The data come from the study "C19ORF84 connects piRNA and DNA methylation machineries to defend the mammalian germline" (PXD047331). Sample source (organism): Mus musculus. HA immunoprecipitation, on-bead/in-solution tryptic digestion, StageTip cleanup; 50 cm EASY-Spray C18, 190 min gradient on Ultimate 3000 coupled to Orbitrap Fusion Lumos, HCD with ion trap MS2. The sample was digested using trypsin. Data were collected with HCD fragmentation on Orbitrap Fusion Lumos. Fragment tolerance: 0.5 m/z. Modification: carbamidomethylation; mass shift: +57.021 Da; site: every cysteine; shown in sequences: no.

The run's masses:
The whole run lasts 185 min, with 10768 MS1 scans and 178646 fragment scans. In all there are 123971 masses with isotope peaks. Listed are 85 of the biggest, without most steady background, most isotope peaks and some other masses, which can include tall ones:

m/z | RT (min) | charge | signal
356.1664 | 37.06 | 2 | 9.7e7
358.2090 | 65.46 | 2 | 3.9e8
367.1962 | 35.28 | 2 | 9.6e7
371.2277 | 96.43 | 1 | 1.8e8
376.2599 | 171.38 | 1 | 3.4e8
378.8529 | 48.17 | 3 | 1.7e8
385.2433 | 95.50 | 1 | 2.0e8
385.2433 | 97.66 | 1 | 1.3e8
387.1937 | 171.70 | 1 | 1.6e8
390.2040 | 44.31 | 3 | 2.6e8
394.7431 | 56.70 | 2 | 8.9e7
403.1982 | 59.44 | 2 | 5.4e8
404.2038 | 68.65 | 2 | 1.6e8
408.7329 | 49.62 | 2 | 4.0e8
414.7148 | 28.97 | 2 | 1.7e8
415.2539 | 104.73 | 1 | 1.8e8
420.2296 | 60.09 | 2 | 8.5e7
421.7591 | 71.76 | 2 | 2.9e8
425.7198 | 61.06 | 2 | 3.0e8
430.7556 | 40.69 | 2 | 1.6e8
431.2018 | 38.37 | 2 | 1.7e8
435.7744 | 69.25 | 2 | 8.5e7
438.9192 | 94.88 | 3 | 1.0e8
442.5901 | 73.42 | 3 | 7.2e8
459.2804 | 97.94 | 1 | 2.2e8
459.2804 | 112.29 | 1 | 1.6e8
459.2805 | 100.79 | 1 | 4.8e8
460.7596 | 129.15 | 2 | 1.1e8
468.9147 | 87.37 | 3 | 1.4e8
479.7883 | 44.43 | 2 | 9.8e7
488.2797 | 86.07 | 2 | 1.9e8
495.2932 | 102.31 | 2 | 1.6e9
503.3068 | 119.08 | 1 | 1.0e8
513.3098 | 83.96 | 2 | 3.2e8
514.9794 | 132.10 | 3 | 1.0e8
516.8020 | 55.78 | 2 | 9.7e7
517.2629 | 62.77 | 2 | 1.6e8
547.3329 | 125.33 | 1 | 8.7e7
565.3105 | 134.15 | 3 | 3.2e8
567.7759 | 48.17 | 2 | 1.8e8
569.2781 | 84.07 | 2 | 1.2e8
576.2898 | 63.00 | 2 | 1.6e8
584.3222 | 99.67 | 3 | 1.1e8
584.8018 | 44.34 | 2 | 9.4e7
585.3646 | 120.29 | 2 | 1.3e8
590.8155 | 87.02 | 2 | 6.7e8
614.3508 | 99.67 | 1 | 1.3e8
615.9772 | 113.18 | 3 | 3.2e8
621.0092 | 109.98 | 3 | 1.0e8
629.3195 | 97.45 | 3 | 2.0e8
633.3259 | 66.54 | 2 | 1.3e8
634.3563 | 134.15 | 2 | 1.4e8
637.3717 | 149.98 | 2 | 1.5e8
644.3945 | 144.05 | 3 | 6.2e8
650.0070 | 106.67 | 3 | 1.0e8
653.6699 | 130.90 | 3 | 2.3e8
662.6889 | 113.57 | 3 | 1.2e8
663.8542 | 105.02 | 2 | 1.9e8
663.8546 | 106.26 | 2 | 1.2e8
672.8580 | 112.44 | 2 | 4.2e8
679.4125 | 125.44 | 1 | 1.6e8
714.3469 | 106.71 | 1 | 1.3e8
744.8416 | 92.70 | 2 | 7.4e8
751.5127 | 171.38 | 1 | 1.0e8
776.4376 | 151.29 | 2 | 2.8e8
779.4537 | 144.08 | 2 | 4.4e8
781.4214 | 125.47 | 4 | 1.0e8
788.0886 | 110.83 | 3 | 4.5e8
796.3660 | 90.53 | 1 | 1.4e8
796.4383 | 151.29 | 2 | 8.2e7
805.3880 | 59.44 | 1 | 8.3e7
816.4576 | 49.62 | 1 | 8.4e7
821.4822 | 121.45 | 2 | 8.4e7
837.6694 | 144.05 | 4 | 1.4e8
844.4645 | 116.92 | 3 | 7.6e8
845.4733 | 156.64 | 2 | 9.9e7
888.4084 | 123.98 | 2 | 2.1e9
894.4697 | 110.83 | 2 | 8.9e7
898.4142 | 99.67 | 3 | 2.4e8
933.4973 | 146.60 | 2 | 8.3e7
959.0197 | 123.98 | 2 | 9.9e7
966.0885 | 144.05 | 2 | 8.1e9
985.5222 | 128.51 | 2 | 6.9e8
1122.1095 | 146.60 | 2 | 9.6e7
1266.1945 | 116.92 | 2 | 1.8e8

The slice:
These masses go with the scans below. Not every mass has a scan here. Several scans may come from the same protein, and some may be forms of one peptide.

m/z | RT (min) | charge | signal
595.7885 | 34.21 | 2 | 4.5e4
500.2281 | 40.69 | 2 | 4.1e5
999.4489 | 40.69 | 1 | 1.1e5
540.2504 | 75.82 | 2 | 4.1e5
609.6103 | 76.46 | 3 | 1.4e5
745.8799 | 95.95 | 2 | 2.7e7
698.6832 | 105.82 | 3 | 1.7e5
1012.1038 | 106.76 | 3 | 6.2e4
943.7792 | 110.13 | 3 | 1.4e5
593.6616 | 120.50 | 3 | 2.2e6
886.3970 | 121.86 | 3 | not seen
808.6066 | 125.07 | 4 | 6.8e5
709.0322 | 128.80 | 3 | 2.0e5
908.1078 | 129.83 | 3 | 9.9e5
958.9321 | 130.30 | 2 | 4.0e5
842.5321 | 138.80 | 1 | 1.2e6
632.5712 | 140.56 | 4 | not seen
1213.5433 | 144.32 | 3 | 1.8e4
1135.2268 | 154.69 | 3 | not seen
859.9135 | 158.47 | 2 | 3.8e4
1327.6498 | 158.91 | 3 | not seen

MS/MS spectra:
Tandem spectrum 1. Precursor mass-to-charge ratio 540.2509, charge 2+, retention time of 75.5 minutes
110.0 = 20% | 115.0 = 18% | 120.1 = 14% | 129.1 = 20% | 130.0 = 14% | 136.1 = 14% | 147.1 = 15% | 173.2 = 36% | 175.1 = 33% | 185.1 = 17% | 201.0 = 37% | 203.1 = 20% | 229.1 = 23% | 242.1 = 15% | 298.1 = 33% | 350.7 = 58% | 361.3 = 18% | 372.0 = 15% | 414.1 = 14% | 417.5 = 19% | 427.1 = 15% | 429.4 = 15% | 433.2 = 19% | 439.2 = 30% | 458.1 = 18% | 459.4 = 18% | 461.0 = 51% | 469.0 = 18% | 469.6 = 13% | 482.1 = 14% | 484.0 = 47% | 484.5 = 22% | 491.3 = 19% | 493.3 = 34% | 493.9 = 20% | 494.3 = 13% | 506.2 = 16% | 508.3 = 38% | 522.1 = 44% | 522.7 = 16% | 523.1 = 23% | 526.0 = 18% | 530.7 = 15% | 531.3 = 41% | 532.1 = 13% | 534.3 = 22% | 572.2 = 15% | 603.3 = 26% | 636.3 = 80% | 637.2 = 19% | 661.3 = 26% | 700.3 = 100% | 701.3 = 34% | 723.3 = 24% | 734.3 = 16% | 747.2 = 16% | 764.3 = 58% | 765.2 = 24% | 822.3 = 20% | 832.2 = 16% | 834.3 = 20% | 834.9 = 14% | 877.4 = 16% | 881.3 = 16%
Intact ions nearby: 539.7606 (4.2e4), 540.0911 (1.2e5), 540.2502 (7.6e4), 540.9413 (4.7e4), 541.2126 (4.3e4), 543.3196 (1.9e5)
Call: DSLQQM(ox)WR [99%]
From: Transmembrane protein 177 (Tmem177, Q8BPE4)
Assignments: 175.1 [y1 or a2], 185.1 [b2-H2O], 203.1 [b2], 298.1 [b3-H2O], 361.3 [y2], 439.2 [y6++], 491.3 [y3-NH3], 508.3 [y3], 531.3 [p-H2O++], 572.2 [b5], 636.3 [y4], 637.2 [y4 isotope], 764.3 [y5], 765.2 [y5 isotope], 877.4 [y6]

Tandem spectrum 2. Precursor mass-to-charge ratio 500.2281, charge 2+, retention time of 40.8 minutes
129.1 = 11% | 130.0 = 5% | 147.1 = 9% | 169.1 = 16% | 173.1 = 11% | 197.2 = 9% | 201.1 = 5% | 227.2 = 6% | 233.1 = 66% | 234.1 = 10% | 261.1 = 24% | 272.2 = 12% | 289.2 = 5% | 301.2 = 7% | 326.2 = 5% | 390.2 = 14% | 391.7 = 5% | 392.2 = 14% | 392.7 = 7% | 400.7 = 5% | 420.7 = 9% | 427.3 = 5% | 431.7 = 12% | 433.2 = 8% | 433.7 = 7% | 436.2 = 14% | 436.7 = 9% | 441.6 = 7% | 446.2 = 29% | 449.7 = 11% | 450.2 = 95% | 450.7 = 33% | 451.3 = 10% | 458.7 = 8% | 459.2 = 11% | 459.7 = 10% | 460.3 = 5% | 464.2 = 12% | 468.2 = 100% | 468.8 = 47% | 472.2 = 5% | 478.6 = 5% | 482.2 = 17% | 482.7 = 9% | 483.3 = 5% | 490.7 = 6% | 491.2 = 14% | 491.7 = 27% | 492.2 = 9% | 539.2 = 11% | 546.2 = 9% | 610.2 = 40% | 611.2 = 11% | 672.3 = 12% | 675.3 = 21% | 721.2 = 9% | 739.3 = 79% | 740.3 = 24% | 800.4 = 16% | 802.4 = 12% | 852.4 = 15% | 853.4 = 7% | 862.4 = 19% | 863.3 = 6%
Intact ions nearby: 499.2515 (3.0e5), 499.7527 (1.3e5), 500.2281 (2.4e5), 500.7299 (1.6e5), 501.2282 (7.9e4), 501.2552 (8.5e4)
Call: M(ox)LEAM(ox)GTSK [99%]
From: Protein FAM32A (Fam32a, Q9CR80)
Assignments: 129.1 [y1-H2O], 147.1 [y1], 233.1 [a2], 234.1 [y2], 261.1 [b2], 390.2 [b3], 392.2 [y4], 433.2 [a4], 491.2 [p-H2O++], 539.2 [y5], 610.2 [y6], 611.2 [y6 isotope], 739.3 [y7], 740.3 [y7 isotope], 852.4 [y8], 853.4 [b8]

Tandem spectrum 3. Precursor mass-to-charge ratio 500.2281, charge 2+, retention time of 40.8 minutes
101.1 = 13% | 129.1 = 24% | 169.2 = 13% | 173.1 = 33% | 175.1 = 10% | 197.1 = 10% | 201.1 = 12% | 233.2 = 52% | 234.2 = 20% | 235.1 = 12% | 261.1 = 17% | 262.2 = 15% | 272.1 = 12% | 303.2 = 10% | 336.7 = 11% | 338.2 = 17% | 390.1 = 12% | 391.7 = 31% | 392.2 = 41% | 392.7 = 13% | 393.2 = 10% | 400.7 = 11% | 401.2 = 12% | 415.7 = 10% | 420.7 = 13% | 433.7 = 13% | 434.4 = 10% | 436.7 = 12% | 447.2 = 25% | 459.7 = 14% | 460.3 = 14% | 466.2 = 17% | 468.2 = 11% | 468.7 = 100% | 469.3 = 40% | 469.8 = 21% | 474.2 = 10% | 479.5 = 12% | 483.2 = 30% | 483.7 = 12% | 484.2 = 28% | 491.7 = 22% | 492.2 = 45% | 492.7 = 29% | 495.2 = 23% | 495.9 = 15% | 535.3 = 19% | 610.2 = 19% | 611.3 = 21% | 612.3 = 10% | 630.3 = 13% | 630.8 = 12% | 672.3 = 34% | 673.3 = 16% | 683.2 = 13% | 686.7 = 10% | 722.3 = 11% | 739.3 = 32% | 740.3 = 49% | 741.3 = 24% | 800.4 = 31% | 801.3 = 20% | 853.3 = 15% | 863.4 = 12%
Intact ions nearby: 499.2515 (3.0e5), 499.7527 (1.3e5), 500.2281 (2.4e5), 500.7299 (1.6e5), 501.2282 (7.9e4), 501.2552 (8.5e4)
The same precursor as scan 2 and at about the same time. Shared peaks include that scan's b2, b3, b8, y4, y6 and y7.
Call: M(ox)LEAM(ox)GTSK [90%]
From: Protein FAM32A (Fam32a, Q9CR80)
Assignments: 129.1 [y1-H2O], 233.2 [a2], 261.1 [b2], 390.1 [b3], 392.2 [y4], 492.2 [p-NH3++], 610.2 [y6], 739.3 [y7], 853.3 [b8]

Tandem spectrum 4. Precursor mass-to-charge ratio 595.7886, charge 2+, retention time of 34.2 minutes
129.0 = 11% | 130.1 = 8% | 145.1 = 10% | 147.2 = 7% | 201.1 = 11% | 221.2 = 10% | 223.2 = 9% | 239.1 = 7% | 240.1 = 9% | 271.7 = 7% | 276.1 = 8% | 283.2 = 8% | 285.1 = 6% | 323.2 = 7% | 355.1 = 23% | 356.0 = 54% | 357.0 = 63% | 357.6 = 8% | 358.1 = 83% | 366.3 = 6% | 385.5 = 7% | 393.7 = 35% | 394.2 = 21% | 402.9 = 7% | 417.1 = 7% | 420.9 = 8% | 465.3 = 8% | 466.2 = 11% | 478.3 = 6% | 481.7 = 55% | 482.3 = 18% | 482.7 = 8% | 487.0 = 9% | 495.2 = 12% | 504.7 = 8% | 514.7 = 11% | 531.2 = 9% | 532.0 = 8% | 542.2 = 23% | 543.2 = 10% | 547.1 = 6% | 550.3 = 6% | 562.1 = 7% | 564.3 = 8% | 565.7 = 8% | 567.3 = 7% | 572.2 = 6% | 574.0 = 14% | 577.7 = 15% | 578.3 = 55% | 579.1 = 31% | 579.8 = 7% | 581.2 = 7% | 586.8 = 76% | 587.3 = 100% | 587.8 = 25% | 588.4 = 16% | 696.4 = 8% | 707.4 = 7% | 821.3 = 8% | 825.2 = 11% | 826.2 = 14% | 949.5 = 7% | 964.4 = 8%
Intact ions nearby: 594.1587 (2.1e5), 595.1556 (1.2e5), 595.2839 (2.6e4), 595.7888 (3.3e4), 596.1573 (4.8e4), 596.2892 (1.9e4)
Call: EVHEEYKEK [98%]
From: RNA-binding protein Ro60 (RO60, O08848)
Assignments: 129.0 [y1-H2O], 147.2 [y1], 201.1 [a2], 276.1 [y2], 366.3 [b3], 394.2 [b6++], 481.7 [y7++], 495.2 [b4], 531.2 [y8++], 550.3 [y4-NH3], 567.3 [y4], 586.8 [p-H2O++], 696.4 [y5], 825.2 [y6]

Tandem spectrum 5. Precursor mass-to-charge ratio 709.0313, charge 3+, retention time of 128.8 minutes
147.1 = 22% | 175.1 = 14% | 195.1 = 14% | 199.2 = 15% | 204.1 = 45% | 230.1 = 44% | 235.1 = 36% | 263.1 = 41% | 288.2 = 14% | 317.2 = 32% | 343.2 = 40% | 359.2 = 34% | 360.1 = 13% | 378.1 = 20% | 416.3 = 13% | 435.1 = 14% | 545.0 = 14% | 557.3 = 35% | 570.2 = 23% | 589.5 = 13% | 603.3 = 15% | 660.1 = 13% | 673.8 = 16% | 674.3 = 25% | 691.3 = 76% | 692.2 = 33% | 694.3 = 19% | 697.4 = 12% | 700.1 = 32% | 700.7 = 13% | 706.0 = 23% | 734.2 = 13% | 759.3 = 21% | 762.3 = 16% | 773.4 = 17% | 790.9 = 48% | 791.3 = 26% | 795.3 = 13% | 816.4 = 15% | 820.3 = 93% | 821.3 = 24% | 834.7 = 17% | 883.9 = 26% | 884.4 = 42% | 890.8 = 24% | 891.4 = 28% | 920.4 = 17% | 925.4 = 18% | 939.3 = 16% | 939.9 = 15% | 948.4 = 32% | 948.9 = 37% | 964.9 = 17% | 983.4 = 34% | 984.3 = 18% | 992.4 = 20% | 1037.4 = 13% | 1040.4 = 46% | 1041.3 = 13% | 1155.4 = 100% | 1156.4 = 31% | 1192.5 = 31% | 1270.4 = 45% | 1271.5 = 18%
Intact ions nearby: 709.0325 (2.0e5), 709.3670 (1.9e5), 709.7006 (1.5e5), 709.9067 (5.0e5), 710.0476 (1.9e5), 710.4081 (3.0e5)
Call: TQEWGLM(ox)ILDEVHTIPAR [99%]
From: General transcription and DNA repair factor IIH helicase/translocase subunit XPB (Ercc3, P49135)
Assignments: 175.1 [y1], 230.1 [b2], 343.2 [y3], 359.2 [b3], 545.0 [b9++ or b4], 557.3 [y5], 694.3 [y6], 706.0 [y12++], 762.3 [y13++], 790.9 [y14++], 884.4 [y15++], 948.9 [y16++], 1037.4 [y9]

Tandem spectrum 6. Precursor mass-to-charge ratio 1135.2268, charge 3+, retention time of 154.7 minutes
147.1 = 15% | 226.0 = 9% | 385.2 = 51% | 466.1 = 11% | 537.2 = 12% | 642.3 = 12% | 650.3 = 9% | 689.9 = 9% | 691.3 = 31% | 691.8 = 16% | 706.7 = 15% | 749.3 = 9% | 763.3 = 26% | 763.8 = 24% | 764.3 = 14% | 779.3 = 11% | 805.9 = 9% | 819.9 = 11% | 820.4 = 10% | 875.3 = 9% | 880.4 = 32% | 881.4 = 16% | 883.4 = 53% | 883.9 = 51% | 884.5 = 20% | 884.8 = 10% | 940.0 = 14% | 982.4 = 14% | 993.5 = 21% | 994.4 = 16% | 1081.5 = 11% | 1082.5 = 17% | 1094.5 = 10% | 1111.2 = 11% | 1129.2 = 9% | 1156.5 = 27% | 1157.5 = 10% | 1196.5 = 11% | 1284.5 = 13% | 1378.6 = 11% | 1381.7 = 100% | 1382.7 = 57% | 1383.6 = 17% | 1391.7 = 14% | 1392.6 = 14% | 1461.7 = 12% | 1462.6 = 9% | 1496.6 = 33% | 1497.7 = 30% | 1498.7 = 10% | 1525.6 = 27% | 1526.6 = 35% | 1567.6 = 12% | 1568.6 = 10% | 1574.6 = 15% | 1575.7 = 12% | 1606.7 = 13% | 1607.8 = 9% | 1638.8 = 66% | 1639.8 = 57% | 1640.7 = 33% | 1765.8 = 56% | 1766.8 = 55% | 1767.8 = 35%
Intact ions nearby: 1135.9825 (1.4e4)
Call: LM(ox)QDDLHIVDSLELPTADPQYLTELAQYR [99%]
From: Large ribosomal subunit protein uL4m (Mrpl4, Q9DCU6)
Assignments: 466.1 [y3], 537.2 [y4], 642.3 [b11++], 650.3 [y5], 691.3 [y11++], 763.3 [b13++], 779.3 [y6], 819.9 [b14++], 880.4 [y7], 881.4 [y7 isotope], 883.4 [y15++], 940.0 [y16++], 982.4 [b8], 993.5 [y8], 994.4 [y8 isotope], 1081.5 [b9], 1129.2 [p-H2O+++], 1156.5 [y9], 1157.5 [y9 isotope], 1196.5 [b10], 1284.5 [y10], 1378.6 [b12-H2O], 1381.7 [y11], 1382.7 [y11 isotope], 1496.6 [y12], 1525.6 [b13], 1567.6 [y13], 1568.6 [y13 isotope], 1606.7 [b28-NH3++ or b28-H2O++], 1638.8 [b14], 1639.8 [b14 isotope], 1765.8 [y15], 1766.8 [y15 isotope]

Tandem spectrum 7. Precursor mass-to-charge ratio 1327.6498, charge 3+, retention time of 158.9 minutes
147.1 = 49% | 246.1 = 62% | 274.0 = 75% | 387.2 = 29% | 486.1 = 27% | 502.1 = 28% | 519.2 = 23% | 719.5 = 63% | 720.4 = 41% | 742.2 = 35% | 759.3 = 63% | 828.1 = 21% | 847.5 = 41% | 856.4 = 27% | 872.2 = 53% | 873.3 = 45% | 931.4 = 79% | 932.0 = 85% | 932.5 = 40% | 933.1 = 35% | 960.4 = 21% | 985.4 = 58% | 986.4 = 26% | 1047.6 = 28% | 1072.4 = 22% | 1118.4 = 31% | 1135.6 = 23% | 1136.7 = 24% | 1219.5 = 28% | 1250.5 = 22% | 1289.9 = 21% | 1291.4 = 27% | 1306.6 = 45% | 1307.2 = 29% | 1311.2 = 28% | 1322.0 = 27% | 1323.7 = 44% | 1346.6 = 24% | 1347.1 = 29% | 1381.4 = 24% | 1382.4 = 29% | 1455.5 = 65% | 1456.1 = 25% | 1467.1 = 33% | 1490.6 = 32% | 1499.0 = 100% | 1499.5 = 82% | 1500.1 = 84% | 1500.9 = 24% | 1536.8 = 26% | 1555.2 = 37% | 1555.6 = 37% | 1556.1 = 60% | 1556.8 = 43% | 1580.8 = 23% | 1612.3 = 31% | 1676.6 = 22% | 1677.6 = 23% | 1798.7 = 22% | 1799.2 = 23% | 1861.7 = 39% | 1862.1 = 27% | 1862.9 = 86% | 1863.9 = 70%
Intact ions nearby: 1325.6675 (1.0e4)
Call: CLIDQELLSM(ox)ANFEEYFPLDSDTVSTVKPGAVFTK [90%]
From: DNA mismatch repair protein Msh6 (Msh6, P54276)
Assignments: 147.1 [y1], 246.1 [a2], 274.0 [b2], 387.2 [b3], 502.1 [b4], 719.5 [y7], 742.2 [b6-NH3], 759.3 [b6], 847.5 [y8], 872.2 [b7], 932.0 [y18++], 985.4 [b8], 986.4 [b8 isotope], 1047.6 [y10], 1072.4 [b9], 1219.5 [b10], 1322.0 [p-H2O+++], 1346.6 [y24++], 1381.4 [y25++], 1455.5 [y26++], 1499.0 [y27++], 1536.8 [y15], 1555.6 [y28++], 1612.3 [y29++], 1676.6 [y30++], 1862.1 [y18]

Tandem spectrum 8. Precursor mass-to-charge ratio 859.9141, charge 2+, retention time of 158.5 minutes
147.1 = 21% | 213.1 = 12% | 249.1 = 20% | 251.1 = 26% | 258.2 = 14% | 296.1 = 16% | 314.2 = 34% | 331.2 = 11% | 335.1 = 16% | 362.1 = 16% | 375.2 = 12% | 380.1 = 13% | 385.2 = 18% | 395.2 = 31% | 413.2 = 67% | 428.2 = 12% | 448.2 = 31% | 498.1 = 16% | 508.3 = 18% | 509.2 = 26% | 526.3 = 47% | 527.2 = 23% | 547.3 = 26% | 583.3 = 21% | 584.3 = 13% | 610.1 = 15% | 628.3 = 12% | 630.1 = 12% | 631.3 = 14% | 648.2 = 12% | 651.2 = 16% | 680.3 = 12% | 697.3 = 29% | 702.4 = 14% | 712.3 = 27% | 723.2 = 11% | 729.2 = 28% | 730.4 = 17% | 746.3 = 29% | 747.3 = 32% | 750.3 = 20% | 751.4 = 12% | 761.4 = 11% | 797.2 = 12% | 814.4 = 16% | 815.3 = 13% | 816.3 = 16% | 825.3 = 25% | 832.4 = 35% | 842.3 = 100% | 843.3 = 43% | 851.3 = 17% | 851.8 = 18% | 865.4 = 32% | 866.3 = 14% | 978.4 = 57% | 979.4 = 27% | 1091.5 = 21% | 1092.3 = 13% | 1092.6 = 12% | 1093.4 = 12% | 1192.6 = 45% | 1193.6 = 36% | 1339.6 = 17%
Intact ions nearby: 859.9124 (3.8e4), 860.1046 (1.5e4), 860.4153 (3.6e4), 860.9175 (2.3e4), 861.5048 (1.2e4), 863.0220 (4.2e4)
Call: DYTM(ox)TLLDVFEVEK [99%]
From: Poly [ADP-ribose] polymerase 2 (Parp2, O88554)
Assignments: 147.1 [y1], 251.1 [a2], 362.1 [b3-H2O], 375.2 [y3], 380.1 [b3], 509.2 [b4-H2O], 610.1 [b5-H2O], 628.3 [b5], 651.2 [y5], 723.2 [b6-H2O], 750.3 [y6], 751.4 [y6 isotope], 865.4 [y7], 866.3 [y7 isotope], 978.4 [y8], 979.4 [y8 isotope], 1091.5 [y9], 1092.3 [y9 isotope], 1192.6 [y10], 1193.6 [y10 isotope], 1339.6 [y11]

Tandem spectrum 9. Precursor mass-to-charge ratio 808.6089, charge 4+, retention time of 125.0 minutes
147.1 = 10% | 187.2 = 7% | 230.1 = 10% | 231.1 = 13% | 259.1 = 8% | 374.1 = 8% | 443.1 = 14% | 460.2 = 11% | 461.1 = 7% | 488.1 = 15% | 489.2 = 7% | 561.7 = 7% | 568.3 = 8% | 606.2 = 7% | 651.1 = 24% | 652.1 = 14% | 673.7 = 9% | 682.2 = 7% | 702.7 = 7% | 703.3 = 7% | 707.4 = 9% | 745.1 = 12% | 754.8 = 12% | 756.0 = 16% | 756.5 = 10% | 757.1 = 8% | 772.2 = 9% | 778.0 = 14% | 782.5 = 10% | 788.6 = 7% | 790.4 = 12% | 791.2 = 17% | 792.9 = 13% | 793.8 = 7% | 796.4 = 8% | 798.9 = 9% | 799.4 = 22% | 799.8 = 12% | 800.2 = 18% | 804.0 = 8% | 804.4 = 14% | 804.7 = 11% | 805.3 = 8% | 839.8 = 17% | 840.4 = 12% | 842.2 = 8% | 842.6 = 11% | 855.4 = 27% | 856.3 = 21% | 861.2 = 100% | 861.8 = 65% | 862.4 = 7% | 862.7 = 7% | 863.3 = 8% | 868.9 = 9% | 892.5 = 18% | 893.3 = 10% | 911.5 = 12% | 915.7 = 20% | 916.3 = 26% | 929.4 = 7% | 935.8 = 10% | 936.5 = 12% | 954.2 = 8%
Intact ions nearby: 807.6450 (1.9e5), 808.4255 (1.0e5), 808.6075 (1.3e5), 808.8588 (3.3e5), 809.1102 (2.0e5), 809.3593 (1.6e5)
Call: (pyro)-QFDNYGEEFTM(ox)HDTIGCYLDIDKGHVK [99%]
From: ATP-dependent RNA helicase DDX1 (Ddx1, Q91VR5)
Assignments: 147.1 [y1], 231.1 [a2], 259.1 [b2], 374.1 [b3], 488.1 [b4], 489.2 [b4 isotope], 568.3 [y5], 651.1 [b5], 652.1 [b5 isotope], 796.4 [y7], 804.4 [p-H2O++++], 842.2 [y21+++], 861.2 [y22+++], 911.5 [y8], 915.7 [y23+++], 935.8 [y16++]

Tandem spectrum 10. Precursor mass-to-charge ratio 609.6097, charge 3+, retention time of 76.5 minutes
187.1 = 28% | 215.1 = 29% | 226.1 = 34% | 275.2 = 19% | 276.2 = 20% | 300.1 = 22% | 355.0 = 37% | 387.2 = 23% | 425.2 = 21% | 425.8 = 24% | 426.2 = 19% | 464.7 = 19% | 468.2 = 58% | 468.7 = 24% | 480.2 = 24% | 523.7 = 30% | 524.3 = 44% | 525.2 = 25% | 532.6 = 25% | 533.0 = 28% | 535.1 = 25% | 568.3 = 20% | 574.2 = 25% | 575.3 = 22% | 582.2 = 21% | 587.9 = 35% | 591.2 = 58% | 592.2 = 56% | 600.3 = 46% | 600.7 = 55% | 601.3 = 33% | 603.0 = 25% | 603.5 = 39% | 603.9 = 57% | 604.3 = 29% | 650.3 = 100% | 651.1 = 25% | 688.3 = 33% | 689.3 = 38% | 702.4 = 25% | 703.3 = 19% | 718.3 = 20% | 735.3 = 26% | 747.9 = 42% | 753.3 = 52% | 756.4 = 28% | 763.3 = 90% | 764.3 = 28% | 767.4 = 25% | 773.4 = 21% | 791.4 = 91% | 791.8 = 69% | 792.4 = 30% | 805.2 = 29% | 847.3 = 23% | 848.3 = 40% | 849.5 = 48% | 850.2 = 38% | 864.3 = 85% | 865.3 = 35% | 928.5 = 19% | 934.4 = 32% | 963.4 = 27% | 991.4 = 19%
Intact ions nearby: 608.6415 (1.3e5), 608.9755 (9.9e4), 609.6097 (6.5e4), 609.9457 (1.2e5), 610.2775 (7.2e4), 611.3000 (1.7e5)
Call: M(ox)QPHGADPLTLDECAR [99%]
From: Tuftelin-interacting protein 11 (Tfip11, Q9ERA6)
Assignments: 276.2 [b2], 425.8 [b8++], 533.0 [b10++], 535.1 [y4], 603.9 [p-H2O+++], 650.3 [y5], 651.1 [y5 isotope], 702.4 [b13-H2O++], 735.3 [b7-H2O], 753.3 [b7], 763.3 [y6], 764.3 [y6 isotope], 791.4 [b14++], 847.3 [y7-NH3], 864.3 [y7], 865.3 [y7 isotope], 963.4 [b9]

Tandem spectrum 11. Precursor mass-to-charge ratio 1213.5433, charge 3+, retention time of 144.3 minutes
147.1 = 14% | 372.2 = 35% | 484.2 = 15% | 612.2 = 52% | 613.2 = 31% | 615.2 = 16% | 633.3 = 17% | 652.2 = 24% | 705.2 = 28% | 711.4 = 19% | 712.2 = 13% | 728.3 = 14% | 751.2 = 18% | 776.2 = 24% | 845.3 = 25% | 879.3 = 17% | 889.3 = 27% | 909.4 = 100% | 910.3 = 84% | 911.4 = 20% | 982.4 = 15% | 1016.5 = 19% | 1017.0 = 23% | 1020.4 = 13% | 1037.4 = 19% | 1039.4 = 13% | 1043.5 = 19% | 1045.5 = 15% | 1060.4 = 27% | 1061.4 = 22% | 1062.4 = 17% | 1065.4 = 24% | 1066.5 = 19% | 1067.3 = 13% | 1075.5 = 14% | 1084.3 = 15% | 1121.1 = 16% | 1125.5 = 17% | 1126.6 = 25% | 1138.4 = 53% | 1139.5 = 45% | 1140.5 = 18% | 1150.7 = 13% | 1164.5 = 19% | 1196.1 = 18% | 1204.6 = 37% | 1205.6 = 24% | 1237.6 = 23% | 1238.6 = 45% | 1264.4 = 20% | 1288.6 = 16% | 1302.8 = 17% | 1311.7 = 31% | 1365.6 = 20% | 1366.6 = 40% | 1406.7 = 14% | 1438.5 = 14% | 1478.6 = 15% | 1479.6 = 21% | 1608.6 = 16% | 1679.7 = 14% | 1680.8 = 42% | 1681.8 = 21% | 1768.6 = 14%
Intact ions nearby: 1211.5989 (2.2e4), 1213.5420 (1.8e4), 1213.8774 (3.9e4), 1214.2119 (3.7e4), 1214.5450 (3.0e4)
Call: (ac)-M(ox)EGSANQLQPLSETQVVNSEGGCVWQVTDM(ox)NR [90%]
From: RNA-binding protein Ro60 (RO60, O08848)
Assignments: 652.2 [y5], 751.2 [y6], 776.2 [b7], 879.3 [y7], 889.3 [b8], 1039.4 [y18-NH3++ or y18-H2O++], 1065.4 [y8], 1066.5 [y8 isotope], 1164.5 [y9], 1311.7 [y23++], 1366.6 [y24-H2O++], 1438.5 [y12], 1768.6 [y15]

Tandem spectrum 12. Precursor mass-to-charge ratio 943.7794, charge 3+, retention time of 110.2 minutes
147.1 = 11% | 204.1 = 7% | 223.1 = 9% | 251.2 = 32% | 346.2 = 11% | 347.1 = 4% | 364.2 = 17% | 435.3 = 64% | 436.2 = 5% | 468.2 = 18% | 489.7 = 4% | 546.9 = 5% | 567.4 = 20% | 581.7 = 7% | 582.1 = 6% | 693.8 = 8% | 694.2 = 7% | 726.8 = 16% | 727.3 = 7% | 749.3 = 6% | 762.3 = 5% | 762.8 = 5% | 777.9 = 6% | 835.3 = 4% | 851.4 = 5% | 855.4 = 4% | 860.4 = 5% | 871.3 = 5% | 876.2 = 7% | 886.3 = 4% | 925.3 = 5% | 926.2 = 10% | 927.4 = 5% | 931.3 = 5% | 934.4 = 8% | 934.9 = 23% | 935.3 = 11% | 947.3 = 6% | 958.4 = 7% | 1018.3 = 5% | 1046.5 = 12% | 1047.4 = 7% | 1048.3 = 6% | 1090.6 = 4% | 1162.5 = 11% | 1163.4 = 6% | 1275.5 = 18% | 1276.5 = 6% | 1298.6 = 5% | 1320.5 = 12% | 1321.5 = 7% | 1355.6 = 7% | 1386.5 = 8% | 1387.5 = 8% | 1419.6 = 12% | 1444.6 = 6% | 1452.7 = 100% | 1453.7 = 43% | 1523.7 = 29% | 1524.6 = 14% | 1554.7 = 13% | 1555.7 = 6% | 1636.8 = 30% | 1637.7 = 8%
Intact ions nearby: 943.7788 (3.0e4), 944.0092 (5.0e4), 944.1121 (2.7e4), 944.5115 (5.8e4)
Call: ATREDEEM(ox)LALPAPAEAAAESENLER [90%]
From: DNA mismatch repair protein Mlh1 (Mlh1, Q9JK91)
Assignments: 489.7 [b8++], 581.7 [b10++], 693.8 [y13++], 777.9 [y15++], 876.2 [y7], 926.2 [y18++], 947.3 [y8], 1018.3 [y9], 1162.5 [b10], 1163.4 [b10 isotope], 1275.5 [b11], 1276.5 [b11 isotope], 1320.5 [y24-NH3++ or y24-H2O++], 1355.6 [b12-NH3], 1386.5 [y13], 1387.5 [y13 isotope], 1523.7 [b14-NH3], 1524.6 [b14-NH3 isotope], 1554.7 [y15], 1555.7 [y15 isotope]

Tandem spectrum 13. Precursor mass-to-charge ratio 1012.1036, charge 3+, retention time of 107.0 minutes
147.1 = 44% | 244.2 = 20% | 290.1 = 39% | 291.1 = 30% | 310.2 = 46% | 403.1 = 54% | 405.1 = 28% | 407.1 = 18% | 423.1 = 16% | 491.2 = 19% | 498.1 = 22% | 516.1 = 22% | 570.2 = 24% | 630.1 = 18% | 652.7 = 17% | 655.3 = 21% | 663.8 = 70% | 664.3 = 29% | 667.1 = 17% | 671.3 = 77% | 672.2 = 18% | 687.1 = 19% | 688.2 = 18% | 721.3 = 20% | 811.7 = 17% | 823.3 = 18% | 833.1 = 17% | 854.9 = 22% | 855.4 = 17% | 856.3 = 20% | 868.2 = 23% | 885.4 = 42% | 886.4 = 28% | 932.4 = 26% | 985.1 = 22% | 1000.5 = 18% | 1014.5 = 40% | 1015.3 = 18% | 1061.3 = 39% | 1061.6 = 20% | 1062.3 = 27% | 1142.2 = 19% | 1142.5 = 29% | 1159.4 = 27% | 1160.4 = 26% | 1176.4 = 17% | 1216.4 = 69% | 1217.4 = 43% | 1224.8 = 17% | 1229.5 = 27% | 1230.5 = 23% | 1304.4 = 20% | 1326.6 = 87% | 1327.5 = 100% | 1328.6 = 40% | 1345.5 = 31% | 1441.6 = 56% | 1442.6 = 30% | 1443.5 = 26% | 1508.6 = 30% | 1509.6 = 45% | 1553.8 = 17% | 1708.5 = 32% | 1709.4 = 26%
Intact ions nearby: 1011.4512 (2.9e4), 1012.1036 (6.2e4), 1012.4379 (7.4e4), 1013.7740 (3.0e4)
Call: LGHM(ox)ACM(ox)VENECEDPSQETITFLYK [99%]
From: DNA mismatch repair protein Msh6 (Msh6, P54276)
Assignments: 147.1 [y1], 290.1 [b3-H2O], 310.2 [y2], 423.1 [y3], 570.2 [y4], 652.7 [b11++], 663.8 [y11++], 671.3 [y5], 672.2 [y5 isotope], 721.3 [y12++], 833.1 [b7], 854.9 [b14++], 885.4 [y7], 886.4 [y7 isotope], 932.4 [b8], 1014.5 [y8], 1015.3 [y8 isotope], 1061.3 [b9], 1142.5 [y9], 1229.5 [y10], 1230.5 [y10 isotope], 1304.4 [b11], 1326.6 [y11], 1441.6 [y12], 1442.6 [y12 isotope], 1708.5 [b14], 1709.4 [b14 isotope]

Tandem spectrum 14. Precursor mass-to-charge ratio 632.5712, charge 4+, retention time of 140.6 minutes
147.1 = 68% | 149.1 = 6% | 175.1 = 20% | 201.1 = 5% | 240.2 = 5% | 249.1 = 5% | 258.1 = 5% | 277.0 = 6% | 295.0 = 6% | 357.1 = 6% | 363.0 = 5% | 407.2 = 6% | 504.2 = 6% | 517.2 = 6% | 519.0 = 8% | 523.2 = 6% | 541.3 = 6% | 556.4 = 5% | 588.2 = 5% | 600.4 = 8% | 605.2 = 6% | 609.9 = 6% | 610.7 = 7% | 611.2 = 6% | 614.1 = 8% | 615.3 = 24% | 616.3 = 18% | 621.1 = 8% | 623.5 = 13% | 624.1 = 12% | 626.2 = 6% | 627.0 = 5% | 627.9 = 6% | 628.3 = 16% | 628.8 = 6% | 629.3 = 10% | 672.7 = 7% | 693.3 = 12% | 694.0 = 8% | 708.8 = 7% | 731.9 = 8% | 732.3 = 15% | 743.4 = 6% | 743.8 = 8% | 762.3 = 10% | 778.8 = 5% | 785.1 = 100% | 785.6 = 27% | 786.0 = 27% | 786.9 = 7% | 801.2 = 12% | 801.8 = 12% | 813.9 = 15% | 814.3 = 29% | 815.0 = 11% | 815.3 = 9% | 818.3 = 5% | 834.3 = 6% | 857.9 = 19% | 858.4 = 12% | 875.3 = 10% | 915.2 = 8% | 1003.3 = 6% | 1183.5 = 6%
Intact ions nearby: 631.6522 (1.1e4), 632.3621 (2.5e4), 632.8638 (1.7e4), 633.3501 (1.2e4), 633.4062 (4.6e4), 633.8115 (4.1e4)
Call: SSCDLHILDAAIVEKIEEEVEK [99%]
From: 5'-3' exoribonuclease 1 (Xrn1, P97789)
Assignments: 147.1 [y1], 175.1 [b2], 258.1 [y2-H2O], 407.2 [b7++], 504.2 [y4], 615.3 [y5-H2O], 628.3 [p-H2O++++], 672.7 [y11++], 731.9 [y19+++], 743.8 [y13++], 762.3 [y6], 785.1 [y20+++], 801.8 [y14++], 814.3 [y21+++], 857.9 [y15++], 875.3 [y7], 1183.5 [b11]

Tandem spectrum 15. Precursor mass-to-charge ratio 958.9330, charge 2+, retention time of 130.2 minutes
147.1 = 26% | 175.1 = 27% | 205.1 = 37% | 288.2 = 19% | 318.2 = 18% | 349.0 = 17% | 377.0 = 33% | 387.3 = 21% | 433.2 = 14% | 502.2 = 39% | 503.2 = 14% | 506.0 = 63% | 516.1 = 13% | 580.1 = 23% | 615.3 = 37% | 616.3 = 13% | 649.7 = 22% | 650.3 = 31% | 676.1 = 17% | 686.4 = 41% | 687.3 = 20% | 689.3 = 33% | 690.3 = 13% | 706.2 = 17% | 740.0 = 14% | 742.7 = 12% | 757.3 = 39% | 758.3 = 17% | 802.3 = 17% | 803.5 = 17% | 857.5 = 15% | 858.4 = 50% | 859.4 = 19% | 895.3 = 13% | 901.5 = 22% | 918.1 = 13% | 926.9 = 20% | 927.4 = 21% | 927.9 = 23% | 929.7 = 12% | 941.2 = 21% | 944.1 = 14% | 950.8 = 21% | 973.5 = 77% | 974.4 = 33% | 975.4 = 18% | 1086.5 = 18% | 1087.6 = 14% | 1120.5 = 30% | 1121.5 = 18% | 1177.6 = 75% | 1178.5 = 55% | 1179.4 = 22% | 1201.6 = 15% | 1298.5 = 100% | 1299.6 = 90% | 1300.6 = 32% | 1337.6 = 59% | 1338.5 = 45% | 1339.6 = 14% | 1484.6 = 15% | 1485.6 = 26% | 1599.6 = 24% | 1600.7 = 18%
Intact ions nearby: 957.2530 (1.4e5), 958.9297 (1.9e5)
Call: GM(ox)LDM(ox)CGFDTAALDVIR [99%]
From: RNA-binding protein Ro60 (RO60, O08848)
Assignments: 175.1 [y1], 205.1 [b2], 288.2 [y2], 318.2 [b3], 387.3 [y3], 433.2 [b4], 502.2 [y4], 503.2 [y4 isotope], 580.1 [b5], 615.3 [y5], 616.3 [y5 isotope], 686.4 [y6], 687.3 [y6 isotope], 742.7 [y13++], 757.3 [y7], 758.3 [y7 isotope], 858.4 [y8], 859.4 [y8 isotope], 944.1 [b8], 950.8 [p-NH3++], 973.5 [y9], 974.4 [y9 isotope], 1120.5 [y10], 1121.5 [y10 isotope], 1177.6 [y11], 1178.5 [y11 isotope], 1337.6 [y12], 1338.5 [y12 isotope], 1484.6 [y13], 1599.6 [y14], 1600.7 [y14 isotope]

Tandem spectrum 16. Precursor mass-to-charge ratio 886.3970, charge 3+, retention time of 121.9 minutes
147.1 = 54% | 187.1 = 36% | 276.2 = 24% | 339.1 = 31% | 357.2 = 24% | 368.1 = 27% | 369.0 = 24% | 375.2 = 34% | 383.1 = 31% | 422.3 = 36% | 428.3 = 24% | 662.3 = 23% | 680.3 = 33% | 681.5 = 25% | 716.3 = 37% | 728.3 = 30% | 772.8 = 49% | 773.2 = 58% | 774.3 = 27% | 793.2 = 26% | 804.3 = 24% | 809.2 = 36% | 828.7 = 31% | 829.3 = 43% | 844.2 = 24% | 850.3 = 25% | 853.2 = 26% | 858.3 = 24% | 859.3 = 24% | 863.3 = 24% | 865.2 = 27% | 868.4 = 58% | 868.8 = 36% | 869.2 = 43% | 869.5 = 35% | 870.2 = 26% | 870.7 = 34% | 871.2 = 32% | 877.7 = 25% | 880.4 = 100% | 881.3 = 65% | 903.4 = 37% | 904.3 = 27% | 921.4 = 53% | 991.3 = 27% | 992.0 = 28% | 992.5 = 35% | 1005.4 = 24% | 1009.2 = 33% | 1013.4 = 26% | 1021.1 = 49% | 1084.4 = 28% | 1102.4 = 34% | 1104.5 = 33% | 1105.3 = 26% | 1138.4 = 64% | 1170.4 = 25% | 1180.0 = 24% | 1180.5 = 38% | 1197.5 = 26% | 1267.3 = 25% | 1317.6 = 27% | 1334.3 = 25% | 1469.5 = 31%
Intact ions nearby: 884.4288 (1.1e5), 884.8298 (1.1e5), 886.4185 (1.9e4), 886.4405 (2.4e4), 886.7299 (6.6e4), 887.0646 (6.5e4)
Call: TTQSLQDFPVADSEEEAEEEFQK [99%]
From: Tuftelin-interacting protein 11 (Tfip11, Q9ERA6)
Assignments: 147.1 [y1], 276.2 [y4++], 422.3 [y3], 662.3 [y5-H2O], 680.3 [y5], 809.2 [y6], 863.3 [y7-NH3], 868.8 [y15++], 880.4 [y7], 881.3 [y7 isotope], 903.4 [b8-H2O], 921.4 [b8], 1009.2 [y8], 1138.4 [y9], 1469.5 [y12]

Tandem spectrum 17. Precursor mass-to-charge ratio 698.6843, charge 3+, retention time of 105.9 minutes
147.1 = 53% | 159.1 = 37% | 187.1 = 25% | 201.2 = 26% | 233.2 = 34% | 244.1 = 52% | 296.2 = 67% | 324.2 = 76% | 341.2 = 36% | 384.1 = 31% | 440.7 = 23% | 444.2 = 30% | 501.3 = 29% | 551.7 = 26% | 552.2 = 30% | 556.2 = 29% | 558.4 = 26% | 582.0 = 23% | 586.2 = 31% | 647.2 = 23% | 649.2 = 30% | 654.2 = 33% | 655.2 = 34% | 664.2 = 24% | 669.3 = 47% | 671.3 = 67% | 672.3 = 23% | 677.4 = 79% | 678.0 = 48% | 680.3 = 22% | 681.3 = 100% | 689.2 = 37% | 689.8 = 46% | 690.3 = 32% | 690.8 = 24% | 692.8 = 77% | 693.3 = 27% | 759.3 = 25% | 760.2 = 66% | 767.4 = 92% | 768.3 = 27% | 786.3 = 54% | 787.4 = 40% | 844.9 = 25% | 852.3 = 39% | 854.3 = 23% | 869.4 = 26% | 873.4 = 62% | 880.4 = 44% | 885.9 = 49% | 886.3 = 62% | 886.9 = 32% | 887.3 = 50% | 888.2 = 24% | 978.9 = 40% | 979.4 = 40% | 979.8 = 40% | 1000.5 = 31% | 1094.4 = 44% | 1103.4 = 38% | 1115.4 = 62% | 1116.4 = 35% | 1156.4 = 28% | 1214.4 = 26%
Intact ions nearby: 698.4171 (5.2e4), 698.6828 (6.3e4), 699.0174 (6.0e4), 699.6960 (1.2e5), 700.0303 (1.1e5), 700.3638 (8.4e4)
Call: HWGSSVLLVDLTHEEM(ox)PK [99%]
From: Large ribosomal subunit protein uL4m (Mrpl4, Q9DCU6)
Assignments: 147.1 [y1], 159.1 [immonium W], 244.1 [y2], 296.2 [a2], 324.2 [b2], 384.1 [b7++], 440.7 [b8++], 444.2 [y7++], 558.4 [y9++], 649.2 [y5], 654.2 [b6], 664.2 [y11++], 692.8 [p-H2O+++], 767.4 [b7], 786.3 [y6], 852.3 [b15++], 869.4 [y7-H2O], 880.4 [b8], 886.3 [y16++], 887.3 [y7], 888.2 [y7 isotope], 978.9 [y17++], 1000.5 [y8], 1094.4 [b10], 1115.4 [y9], 1116.4 [y9 isotope], 1214.4 [y10]

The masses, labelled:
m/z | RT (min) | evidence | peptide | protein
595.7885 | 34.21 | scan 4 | EVHEEYKEK | RO60
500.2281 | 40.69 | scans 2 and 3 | M(ox)LEAM(ox)GTSK | Fam32a
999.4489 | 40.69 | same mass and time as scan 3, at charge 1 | M(ox)LEAM(ox)GTSK | Fam32a
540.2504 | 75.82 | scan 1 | DSLQQM(ox)WR | Tmem177
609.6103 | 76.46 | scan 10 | M(ox)QPHGADPLTLDECAR | Tfip11
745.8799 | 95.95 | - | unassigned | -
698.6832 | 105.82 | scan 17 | HWGSSVLLVDLTHEEM(ox)PK | Mrpl4
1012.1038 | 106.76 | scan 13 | LGHM(ox)ACM(ox)VENECEDPSQETITFLYK | Msh6
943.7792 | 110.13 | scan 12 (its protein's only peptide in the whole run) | ATREDEEM(ox)LALPAPAEAAAESENLER | Mlh1 (rests on one peptide)
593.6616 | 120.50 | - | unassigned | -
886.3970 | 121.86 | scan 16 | TTQSLQDFPVADSEEEAEEEFQK | Tfip11
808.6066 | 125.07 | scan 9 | (pyro)-QFDNYGEEFTM(ox)HDTIGCYLDIDKGHVK | Ddx1
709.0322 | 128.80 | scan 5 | TQEWGLM(ox)ILDEVHTIPAR | Ercc3
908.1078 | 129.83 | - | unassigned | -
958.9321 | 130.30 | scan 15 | GM(ox)LDM(ox)CGFDTAALDVIR | RO60
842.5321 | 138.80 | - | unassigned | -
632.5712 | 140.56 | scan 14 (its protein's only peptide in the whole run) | SSCDLHILDAAIVEKIEEEVEK | Xrn1 (rests on one peptide)
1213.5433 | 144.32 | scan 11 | (ac)-M(ox)EGSANQLQPLSETQVVNSEGGCVWQVTDM(ox)NR | RO60
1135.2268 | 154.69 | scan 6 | LM(ox)QDDLHIVDSLELPTADPQYLTELAQYR | Mrpl4
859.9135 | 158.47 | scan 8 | DYTM(ox)TLLDVFEVEK | Parp2
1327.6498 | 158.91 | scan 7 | CLIDQELLSM(ox)ANFEEYFPLDSDTVSTVKPGAVFTK | Msh6

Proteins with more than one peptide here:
- Scans 4, 11 and 15: 3 peptides of RNA-binding protein Ro60 (RO60, O08848). These scans cover residues 1-32, 208-216 and 515-531 of its 538 residues.
- Scans 6 and 17: 2 peptides of Large ribosomal subunit protein uL4m (Mrpl4, Q9DCU6). These scans cover residues 182-228 of its 294 residues.
- Scans 7 and 13: 2 peptides of DNA mismatch repair protein Msh6 (Msh6, P54276). These scans cover residues 691-725 and 1262-1286 of its 1358 residues.
- Scans 10 and 16: 2 peptides of Tuftelin-interacting protein 11 (Tfip11, Q9ERA6). These scans cover residues 199-221 and 388-403 of its 838 residues.